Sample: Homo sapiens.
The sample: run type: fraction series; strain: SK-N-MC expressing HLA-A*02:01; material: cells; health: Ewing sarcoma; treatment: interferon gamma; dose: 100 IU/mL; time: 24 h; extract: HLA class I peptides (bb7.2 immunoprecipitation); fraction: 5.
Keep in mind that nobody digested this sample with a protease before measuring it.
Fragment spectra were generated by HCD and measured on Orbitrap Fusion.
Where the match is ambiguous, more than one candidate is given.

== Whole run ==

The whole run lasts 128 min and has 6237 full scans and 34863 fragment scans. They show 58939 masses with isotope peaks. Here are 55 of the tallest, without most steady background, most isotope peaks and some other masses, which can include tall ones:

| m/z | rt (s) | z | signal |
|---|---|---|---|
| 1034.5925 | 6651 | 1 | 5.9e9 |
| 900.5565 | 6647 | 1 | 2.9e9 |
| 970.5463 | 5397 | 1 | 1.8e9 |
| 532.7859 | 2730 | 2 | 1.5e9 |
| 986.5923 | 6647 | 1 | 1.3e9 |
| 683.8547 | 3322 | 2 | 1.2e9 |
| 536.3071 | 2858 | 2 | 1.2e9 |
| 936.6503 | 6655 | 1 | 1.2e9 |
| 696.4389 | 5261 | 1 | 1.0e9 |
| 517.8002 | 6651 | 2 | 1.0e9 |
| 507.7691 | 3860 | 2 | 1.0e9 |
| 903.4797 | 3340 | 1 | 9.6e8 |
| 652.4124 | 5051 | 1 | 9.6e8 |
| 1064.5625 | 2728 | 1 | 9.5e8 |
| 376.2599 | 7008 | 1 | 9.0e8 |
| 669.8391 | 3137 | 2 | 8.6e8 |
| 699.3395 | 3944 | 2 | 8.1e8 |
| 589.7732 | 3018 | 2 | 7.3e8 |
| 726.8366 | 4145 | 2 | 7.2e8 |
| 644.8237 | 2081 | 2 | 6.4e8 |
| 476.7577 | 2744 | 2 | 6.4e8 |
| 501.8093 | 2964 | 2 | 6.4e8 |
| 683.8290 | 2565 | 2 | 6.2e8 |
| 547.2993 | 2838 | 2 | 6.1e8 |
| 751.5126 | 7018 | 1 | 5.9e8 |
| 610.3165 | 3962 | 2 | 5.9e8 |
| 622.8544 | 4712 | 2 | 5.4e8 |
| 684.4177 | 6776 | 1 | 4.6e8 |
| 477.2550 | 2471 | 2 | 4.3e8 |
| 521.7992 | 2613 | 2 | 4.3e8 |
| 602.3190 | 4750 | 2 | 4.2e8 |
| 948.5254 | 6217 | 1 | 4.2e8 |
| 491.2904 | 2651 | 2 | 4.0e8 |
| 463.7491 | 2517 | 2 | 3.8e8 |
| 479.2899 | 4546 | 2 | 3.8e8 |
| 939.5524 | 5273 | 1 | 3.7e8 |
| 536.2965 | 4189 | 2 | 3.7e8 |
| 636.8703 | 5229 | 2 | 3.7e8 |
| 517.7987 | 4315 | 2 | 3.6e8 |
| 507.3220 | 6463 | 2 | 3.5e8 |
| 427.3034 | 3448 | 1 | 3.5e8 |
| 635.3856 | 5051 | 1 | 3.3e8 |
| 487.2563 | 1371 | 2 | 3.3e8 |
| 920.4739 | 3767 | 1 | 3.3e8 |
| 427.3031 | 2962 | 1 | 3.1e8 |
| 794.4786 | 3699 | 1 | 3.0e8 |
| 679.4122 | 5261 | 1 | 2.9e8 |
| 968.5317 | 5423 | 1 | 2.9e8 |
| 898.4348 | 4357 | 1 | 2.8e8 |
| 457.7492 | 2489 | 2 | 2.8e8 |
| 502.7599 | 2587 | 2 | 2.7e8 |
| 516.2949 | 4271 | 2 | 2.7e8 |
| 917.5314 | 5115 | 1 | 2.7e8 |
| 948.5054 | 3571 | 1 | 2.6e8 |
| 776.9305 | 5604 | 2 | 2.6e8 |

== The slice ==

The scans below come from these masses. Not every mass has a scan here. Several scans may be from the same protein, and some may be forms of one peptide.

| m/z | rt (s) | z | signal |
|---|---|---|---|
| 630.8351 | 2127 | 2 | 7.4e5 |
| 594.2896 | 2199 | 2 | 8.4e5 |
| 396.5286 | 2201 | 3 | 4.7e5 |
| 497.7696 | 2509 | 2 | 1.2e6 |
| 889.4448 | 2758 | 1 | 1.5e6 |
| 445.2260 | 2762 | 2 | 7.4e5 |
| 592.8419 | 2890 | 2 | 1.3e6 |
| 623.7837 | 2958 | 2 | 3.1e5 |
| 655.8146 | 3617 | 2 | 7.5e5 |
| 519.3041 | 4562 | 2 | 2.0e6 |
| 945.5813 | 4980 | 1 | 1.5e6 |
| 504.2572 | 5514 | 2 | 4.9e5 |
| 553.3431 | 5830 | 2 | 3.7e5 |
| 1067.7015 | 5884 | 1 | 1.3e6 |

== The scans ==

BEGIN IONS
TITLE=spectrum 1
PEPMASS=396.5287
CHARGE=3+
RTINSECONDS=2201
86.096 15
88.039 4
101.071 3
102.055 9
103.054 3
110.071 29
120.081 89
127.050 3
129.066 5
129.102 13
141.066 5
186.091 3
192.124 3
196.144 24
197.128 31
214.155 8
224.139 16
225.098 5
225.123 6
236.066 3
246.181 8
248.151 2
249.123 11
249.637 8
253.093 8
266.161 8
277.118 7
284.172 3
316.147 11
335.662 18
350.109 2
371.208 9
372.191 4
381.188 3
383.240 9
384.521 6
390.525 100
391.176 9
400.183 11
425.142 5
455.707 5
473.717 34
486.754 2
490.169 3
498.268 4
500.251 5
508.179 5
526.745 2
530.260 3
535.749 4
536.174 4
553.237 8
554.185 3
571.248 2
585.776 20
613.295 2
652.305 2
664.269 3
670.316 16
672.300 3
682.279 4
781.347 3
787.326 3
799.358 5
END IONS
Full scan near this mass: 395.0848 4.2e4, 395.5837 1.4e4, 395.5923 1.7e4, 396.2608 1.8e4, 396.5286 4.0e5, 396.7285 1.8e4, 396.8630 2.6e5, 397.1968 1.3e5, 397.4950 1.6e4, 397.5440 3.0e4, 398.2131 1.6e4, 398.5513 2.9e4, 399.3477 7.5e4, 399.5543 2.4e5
Peak identities: y2 (246.181), y3 (383.240), y3++ (192.124), y4 (498.268), y4++ (249.637), y5 (613.295), y6 (670.316), y6++ (335.662), y7 (799.358), y7++ (400.183), y8++ (473.717), y8+++ (316.147), y9++ (530.260), b9++ (535.749), y6-H2O (652.305), y7-H2O (781.347), y7-H2O++ (391.176), b2-H2O (224.139), b2-NH3 (225.123), b3-H2O (371.208), b3-NH3 (372.191), b4-H2O (500.251), b6-H2O (672.300), b7-H2O (787.326), b9-H2O++ (526.745), a1 (101.071), a2 (214.155), parent-H2O+++ (390.525), int(DH-CO) (225.098), int(FE-CO) (249.123), int(DH) (253.093), int(HK) (266.161), int(FE) (277.118), int(DHK) (381.188), int(GDDH) (425.142), immonium L/I (86.096), immonium D (88.039), immonium E (102.055), immonium H (110.071), immonium F (120.081)
Best match: QLFEGDDHKV, very strong
Source protein: Adenylosuccinate lyase (ADSL, P30566)

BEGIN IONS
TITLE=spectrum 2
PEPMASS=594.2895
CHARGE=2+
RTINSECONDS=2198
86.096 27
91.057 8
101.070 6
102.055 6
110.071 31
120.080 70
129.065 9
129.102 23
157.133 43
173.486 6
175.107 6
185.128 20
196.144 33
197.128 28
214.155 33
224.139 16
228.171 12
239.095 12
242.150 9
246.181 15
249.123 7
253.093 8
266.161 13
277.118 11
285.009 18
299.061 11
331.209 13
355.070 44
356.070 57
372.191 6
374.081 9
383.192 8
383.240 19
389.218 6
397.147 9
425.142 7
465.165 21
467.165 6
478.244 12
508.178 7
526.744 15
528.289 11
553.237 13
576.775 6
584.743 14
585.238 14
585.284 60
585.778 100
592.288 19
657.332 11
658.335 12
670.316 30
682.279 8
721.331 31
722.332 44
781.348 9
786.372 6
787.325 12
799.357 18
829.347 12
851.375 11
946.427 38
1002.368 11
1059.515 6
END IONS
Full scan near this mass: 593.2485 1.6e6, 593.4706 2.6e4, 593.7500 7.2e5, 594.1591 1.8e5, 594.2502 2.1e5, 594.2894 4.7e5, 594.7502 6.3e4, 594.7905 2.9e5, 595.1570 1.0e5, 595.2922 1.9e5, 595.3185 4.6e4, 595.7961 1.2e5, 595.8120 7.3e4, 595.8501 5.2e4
Same neutral mass as scan 1, at another charge and at about the same time. Shared peaks include that scan's y2, y3, y6 and y7.
Peak identities: y2 (246.181), y3 (383.240), y6 (670.316), y7 (799.357), y8 (946.427), y9 (1059.515), b2 (242.150), b3 (389.218), y2-H2O (228.171), y7-H2O (781.348), b2-H2O (224.139), b3-NH3 (372.191), b7-H2O (787.325), b9-H2O++ (526.744), a1 (101.070), a2 (214.155), parent-H2O++ (585.284), parent-NH3++ (585.778), int(FE-CO) (249.123), int(DH) (253.093), int(HK) (266.161), int(FE) (277.118), int(GDDH) (425.142), immonium L/I (86.096), immonium E (102.055), immonium H (110.071), immonium F (120.080)
Best match: QLFEGDDHKV, very strong
Source protein: Adenylosuccinate lyase (ADSL, P30566)

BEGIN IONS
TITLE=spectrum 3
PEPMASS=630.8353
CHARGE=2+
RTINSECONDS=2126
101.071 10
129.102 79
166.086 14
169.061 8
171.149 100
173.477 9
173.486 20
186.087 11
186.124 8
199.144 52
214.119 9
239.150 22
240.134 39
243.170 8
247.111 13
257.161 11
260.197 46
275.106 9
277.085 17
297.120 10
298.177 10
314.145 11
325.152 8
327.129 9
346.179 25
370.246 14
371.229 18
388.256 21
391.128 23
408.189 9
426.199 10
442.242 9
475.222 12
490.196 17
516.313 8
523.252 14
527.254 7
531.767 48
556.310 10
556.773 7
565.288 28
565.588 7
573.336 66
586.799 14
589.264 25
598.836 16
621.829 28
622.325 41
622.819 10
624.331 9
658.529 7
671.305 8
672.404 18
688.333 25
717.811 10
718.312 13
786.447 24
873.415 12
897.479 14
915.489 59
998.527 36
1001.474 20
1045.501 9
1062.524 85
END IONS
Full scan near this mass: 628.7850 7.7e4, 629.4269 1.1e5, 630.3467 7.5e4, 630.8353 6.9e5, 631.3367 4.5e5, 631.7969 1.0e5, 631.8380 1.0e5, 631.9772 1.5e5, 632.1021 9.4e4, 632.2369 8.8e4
Peak identities: y2 (260.197), y3 (388.256), y4 (516.313), y5 (573.336), y6 (672.404), y7 (786.447), y8 (915.489), y9 (1062.524), y9++ (531.767), b2 (199.144), b3 (346.179), b4 (475.222), b5 (589.264), b6 (688.333), b8 (873.415), b9 (1001.474), b10++ (565.288), y2-NH3 (243.170), y3-H2O (370.246), y3-NH3 (371.229), y5-NH3 (556.310), y8-H2O (897.479), y9-CH4SO (998.527), y9-NH3 (1045.501), y9-NH3++ (523.252), b6-CH4SO (624.331), b6-NH3 (671.305), b10-NH3++ (556.773), a2 (171.149), parent-CH4SO++ (598.836), parent-H2O++ (621.829), parent-NH3++ (622.325), int(GQ) (186.087), int(NV-CO) (186.124), int(NV) (214.119), int(VM[Oxidation]) (247.111), int(QK) (257.161), int(M[Oxidation]E) (277.085), int(GQQ) (314.145), int(M[Oxidation]EN) (391.128), int(GQQK) (442.242), int(VM[Oxidation]EN) (490.196), immonium Q (101.071)
Best match: VVM[Oxidation]ENVGQQKL, very strong
Source protein: ATP-dependent DNA helicase Q1 (RECQL, P46063)

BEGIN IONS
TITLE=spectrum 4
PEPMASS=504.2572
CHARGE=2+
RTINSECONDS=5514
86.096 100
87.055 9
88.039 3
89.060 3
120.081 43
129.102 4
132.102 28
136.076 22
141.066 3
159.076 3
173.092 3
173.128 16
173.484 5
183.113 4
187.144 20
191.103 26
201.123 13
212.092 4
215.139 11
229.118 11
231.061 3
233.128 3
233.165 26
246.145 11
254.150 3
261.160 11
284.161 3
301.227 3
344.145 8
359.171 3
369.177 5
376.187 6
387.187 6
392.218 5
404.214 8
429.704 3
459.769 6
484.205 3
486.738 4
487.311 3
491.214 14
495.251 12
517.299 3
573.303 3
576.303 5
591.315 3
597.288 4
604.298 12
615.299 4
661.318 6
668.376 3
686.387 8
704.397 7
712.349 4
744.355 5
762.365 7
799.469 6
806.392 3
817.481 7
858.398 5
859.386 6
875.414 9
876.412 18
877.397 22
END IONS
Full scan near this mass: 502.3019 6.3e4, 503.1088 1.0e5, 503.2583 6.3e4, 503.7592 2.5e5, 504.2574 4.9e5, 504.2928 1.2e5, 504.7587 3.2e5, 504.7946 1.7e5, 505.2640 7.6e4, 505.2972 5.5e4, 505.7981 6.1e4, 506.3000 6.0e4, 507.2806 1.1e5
Peak identities: y1 (132.102), y2 (246.145), y4 (404.214), y5 (517.299), b2 (261.160), b3 (376.187), b4 (491.214), b5 (604.298), b6 (661.318), b7 (762.365), b8 (876.412), y2-NH3 (229.118), y4-NH3 (387.187), y6-NH3 (615.299), b7-H2O (744.355), b8-H2O (858.398), b8-NH3 (859.386), a2 (233.165), a5 (576.303), parent-H2O++ (495.251), int(GT-H2O) (141.066), int(GT) (159.076), int(DD) (231.061), int(LDD) (344.145), immonium L/I (86.096), immonium N (87.055), immonium D (88.039), immonium F (120.081)
Best match: FLDDLGTNL, very strong
Source protein: Acyl-CoA dehydrogenase family member 10 (ACAD10, Q6JQN1)
Further peaks fit a co-eluting peptide: SLIDADPYL/2 at m/z 503.76, with b2 (201.123), y3 (392.218), b7 (712.349), y7 (806.392), b8 (875.414)

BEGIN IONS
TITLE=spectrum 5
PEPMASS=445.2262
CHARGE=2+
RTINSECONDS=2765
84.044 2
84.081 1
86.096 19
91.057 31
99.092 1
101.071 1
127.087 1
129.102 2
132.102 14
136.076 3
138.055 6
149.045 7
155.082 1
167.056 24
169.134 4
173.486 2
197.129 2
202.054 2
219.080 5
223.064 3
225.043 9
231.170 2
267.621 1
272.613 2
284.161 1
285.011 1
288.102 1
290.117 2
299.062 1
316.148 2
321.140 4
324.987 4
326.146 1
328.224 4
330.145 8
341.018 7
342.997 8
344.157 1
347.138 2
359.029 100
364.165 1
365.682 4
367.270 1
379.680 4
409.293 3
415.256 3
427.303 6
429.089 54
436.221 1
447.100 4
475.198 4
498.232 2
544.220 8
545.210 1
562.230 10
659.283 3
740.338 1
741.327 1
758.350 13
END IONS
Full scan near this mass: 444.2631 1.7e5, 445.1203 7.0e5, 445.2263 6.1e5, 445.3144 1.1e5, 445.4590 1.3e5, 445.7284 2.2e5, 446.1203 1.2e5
Peak identities: y1 (132.102), y2 (231.170), y3 (328.224), y4 (415.256), b2 (219.080), b3 (290.117), b4 (347.138), b5 (475.198), b6 (562.230), b7 (659.283), b8 (758.350), b2-CH4SO (155.082), b6-CH4SO (498.232), b6-H2O (544.220), b8-H2O (740.338), b8-NH3 (741.327), parent-H2O++ (436.221), int(SPV) (284.161), int(AGQS) (344.157), immonium Q-NH3 (84.044), immonium L/I (86.096), immonium Q (101.071)
Best match: AM[Oxidation]AGQSPVL, very strong
Source protein: Polypyrimidine tract-binding protein 1 (PTBP1, P26599)

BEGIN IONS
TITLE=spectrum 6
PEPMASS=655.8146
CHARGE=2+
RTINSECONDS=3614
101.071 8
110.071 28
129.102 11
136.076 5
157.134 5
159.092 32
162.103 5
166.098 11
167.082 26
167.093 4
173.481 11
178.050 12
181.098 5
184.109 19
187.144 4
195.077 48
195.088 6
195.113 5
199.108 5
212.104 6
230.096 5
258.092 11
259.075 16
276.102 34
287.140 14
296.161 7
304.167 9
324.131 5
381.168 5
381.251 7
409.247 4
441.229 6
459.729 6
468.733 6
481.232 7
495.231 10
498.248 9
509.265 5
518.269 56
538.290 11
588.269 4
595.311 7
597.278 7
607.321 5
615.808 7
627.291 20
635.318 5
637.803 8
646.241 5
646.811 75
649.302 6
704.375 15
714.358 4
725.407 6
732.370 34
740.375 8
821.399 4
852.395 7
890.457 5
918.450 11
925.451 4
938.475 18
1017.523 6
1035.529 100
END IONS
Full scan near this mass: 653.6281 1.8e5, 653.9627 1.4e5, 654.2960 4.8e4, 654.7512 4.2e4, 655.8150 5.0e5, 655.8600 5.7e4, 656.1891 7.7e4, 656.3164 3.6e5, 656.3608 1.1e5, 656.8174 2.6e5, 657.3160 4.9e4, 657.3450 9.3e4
Peak identities: y2 (304.167), y3 (441.229), y4 (498.248), y5 (627.291), y6 (740.375), y8 (938.475), y9 (1035.529), y9++ (518.269), b2 (276.102), b10++ (597.278), y9-H2O (1017.523), y9-H2O++ (509.265), b2-CH4SO (212.104), b2-H2O (258.092), b2-NH3 (259.075), b8-H2O (852.395), b9-H2O++ (495.231), b10-H2O++ (588.269), a1 (101.071), parent-H2O++ (646.811), int(GH-CO) (167.093), int(PT-H2O) (181.098), int(GH) (195.088), int(PP) (195.113), int(PT) (199.108), int(PPT) (296.161), int(EGH) (324.131), int(GHW) (381.168), int(PPTI) (409.247), int(PPTIE) (538.290), int(PPTIEG) (595.311), int(PTIEGH) (635.318), immonium H (110.071), immonium W (159.092)
Best match: QM[Oxidation]PPTIEGHWV, very strong
Source protein: Protein APCDD1 (APCDD1, Q8J025)

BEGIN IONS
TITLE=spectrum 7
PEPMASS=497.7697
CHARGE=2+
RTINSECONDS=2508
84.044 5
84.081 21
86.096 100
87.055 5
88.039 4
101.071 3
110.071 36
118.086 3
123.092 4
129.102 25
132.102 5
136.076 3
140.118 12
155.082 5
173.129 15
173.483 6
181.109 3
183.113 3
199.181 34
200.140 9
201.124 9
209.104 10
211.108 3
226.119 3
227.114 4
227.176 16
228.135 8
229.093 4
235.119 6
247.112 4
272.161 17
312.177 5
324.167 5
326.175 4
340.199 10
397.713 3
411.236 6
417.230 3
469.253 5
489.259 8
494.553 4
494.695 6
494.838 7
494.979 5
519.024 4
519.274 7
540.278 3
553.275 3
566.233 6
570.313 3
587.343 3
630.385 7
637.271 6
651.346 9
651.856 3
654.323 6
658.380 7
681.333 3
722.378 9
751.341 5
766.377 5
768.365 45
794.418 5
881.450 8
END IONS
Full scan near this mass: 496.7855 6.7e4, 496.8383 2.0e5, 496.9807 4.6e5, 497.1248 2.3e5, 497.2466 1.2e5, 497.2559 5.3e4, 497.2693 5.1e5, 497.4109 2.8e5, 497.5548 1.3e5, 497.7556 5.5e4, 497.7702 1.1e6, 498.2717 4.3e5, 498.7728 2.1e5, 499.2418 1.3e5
Peak identities: y1 (132.102), y3 (340.199), y4 (411.236), y5 (540.278), y6 (654.323), y7 (768.365), y8 (881.450), b2 (227.176), y7-NH3 (751.341), a2 (199.181), parent-NH3++ (489.259), int(AH-CO) (181.109), int(LN-CO) (200.140), int(AH) (209.104), int(LN) (228.135), int(NN) (229.093), immonium E-H2O (84.044), immonium L/I (86.096), immonium N (87.055), immonium H (110.071)
Best match: LLNNEAHAI, very strong
Source protein: ATP-dependent DNA helicase Q1 (RECQL, P46063)

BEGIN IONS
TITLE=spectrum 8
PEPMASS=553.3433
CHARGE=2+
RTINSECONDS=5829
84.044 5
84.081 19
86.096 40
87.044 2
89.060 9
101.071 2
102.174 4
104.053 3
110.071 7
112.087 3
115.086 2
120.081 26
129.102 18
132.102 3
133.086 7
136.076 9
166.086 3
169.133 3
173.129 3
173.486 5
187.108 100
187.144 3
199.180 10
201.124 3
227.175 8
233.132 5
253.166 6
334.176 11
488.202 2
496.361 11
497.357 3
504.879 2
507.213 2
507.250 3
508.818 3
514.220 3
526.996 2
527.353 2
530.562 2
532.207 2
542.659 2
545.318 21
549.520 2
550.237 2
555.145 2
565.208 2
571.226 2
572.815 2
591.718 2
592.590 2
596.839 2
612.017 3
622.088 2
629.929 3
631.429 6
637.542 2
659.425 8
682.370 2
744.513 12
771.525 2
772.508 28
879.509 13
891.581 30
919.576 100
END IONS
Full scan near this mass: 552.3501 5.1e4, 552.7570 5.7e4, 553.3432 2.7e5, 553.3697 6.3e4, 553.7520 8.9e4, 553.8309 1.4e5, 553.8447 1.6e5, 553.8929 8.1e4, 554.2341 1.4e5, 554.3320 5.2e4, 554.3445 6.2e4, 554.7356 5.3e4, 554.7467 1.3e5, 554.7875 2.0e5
Peak identities: y2 (187.108), y3 (334.176), y7 (879.509), b2 (227.175), b4 (496.361), b5 (659.425), b6 (772.508), b7 (919.576), b8++ (508.818), a2 (199.180), a5 (631.429), a6 (744.513), a7 (891.581), immonium L/I (86.096), immonium R-NH3 (112.087), immonium F (120.081), immonium Y (136.076)
Best match: LLLRYLFPA, very strong
Source protein: Protein APCDD1 (APCDD1, Q8J025)

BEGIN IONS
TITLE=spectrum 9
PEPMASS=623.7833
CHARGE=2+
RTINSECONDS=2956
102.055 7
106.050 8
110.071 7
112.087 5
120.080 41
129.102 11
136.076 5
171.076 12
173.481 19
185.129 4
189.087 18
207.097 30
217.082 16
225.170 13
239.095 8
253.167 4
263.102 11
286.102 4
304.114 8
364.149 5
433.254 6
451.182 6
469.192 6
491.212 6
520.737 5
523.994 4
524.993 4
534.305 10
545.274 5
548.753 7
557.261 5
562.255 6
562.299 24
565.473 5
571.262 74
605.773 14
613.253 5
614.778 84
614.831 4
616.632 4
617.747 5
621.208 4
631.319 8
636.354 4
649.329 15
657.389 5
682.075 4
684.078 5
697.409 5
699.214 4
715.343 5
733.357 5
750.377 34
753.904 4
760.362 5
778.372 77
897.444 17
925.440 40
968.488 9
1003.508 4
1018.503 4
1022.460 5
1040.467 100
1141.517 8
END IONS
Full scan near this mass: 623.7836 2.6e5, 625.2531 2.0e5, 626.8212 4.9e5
Peak identities: y1 (106.050), y2 (207.097), y4 (469.192), b3 (433.254), b4 (562.299), b5 (649.329), b6 (778.372), b7 (925.440), b8 (1040.467), b8++ (520.737), b9 (1141.517), b9++ (571.262), y2-H2O (189.087), y3-H2O (304.114), y4-H2O (451.182), b2-NH3 (253.167), b4-NH3 (545.274), b5-H2O (631.319), b6-H2O (760.362), b8-H2O (1022.460), b9-H2O++ (562.255), a4 (534.305), a6 (750.377), a7 (897.444), parent-H2O++ (614.778), int(ES) (217.082), int(FD) (263.102), int(SEF) (364.149), immonium E (102.055), immonium R-NH3 (112.087), immonium F (120.080), immonium Y (136.076)
Best match: RLYESEFDTS, very strong
Source protein: DmX-like protein 1 (DMXL1, Q9Y485)

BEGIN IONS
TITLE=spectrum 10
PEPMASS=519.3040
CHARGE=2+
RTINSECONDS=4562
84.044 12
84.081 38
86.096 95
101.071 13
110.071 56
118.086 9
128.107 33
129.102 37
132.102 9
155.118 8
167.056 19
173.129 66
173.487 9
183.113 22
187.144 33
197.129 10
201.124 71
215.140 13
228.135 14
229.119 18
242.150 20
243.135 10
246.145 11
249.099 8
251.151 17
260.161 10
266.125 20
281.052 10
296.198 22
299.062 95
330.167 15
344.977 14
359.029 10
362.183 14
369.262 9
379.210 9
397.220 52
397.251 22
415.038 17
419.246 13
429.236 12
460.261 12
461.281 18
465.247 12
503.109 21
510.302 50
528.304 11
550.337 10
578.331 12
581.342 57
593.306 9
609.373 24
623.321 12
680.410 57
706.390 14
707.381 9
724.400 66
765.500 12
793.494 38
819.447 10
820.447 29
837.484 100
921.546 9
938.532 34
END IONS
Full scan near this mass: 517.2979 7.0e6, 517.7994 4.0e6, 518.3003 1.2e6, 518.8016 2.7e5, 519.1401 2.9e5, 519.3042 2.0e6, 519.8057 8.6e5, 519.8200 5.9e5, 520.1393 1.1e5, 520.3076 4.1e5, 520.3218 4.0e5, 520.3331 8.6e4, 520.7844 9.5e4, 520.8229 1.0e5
Peak identities: y1 (132.102), y2 (260.161), y3 (397.220), y4 (510.302), y5 (609.373), y6 (724.400), y7 (837.484), y7++ (419.246), y8 (938.532), b2 (201.124), b4 (429.236), b5 (528.304), y2-H2O (242.150), y2-NH3 (243.135), y3-H2O (379.210), y6-H2O (706.390), b2-H2O (183.113), b3-H2O (296.198), a2 (173.129), int(TL-CO) (187.144), int(TL-H2O) (197.129), int(TL) (215.140), int(LD) (229.119), int(LH) (251.151), int(HQ) (266.125), int(TLD) (330.167), int(DVLH) (465.247), immonium Q-NH3 (84.044), immonium L/I (86.096), immonium Q (101.071), immonium H (110.071)
Best match: VTLDVLHQI, very strong
Source protein: Polypyrimidine tract-binding protein 1 (PTBP1, P26599) (or a close relative)
Further peaks fit a co-eluting peptide: RVLPDVLQV/2 at m/z 519.82, with y1 (118.086), y2 (246.145), b3 (369.262), b5 (581.342), b6 (680.410), b7 (793.494)

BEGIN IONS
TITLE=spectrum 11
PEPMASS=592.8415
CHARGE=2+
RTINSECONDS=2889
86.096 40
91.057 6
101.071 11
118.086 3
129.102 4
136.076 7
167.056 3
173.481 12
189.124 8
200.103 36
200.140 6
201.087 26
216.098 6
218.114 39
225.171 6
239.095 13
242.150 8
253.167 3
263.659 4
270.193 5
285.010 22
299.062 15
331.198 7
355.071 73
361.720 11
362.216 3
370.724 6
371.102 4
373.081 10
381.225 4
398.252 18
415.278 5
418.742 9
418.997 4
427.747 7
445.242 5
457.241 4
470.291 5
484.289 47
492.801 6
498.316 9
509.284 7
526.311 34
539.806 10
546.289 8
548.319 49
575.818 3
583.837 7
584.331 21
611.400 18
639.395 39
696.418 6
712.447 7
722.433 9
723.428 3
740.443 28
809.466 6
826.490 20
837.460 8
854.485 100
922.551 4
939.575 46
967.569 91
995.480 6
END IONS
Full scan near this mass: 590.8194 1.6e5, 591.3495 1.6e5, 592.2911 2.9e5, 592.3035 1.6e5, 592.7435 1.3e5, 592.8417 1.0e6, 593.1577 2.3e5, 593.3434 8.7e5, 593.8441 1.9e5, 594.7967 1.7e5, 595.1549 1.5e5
Peak identities: y2 (218.114), y3 (331.198), y4 (445.242), y5 (546.289), b2 (270.193), b3 (398.252), b4 (526.311), b5 (639.395), b6 (740.443), b6++ (370.724), b7 (854.485), b7++ (427.747), b8 (967.569), b8++ (484.289), b9++ (548.319), y2-H2O (200.103), y2-NH3 (201.087), b2-NH3 (253.167), b3-NH3 (381.225), b4-NH3 (509.284), b6-H2O (722.433), b6-H2O++ (361.720), b7-NH3 (837.460), b7-H2O++ (418.742), b9-NH3++ (539.806), a4 (498.316), a5 (611.400), a6 (712.447), a7 (826.490), a8 (939.575), parent-H2O++ (583.837), parent-NH3++ (584.331), int(TN) (216.098), int(LQ) (242.150), int(QITN) (457.241), immonium L/I (86.096), immonium Q (101.071)
Best match: RLQQITNIQA, very strong
Source protein: HAUS augmin-like complex subunit 2 (HAUS2, Q9NVX0)

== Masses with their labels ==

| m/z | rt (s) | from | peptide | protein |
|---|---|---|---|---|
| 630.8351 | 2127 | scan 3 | VVM[Oxidation]ENVGQQKL | RECQL |
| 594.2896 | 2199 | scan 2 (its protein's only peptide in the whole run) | QLFEGDDHKV | ADSL (rests on one peptide) |
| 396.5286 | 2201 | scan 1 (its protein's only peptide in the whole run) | QLFEGDDHKV | ADSL (rests on one peptide) |
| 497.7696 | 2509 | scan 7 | LLNNEAHAI | RECQL |
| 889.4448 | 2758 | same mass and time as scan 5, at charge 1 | AM[Oxidation]AGQSPVL | PTBP1 |
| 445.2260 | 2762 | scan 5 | AM[Oxidation]AGQSPVL | PTBP1 |
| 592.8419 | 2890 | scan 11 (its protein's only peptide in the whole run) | RLQQITNIQA | HAUS2 (rests on one peptide) |
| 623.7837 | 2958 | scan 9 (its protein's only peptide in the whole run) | RLYESEFDTS | DMXL1 (rests on one peptide) |
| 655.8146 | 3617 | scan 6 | QM[Oxidation]PPTIEGHWV | APCDD1 |
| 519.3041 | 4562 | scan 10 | VTLDVLHQI | PTBP1 (or a close relative) |
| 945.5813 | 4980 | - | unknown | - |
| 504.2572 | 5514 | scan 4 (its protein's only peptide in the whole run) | FLDDLGTNL | ACAD10 (rests on one peptide) |
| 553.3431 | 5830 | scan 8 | LLLRYLFPA | APCDD1 |
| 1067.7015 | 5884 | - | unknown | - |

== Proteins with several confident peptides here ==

- Scans 3 and 7: 2 peptides of ATP-dependent DNA helicase Q1 (RECQL, P46063). These scans cover residues 430-440 and 578-586 of its 649 residues.
- Scans 5 and 10: 2 peptides of Polypyrimidine tract-binding protein 1 (PTBP1, P26599). These scans cover residues 176-184 and 195-203 of its 557 residues. 1 of the peptides could also come from a close relative.
- Scans 6 and 8: 2 peptides of Protein APCDD1 (APCDD1, Q8J025). These scans cover residues 7-15 and 68-78 of its 514 residues.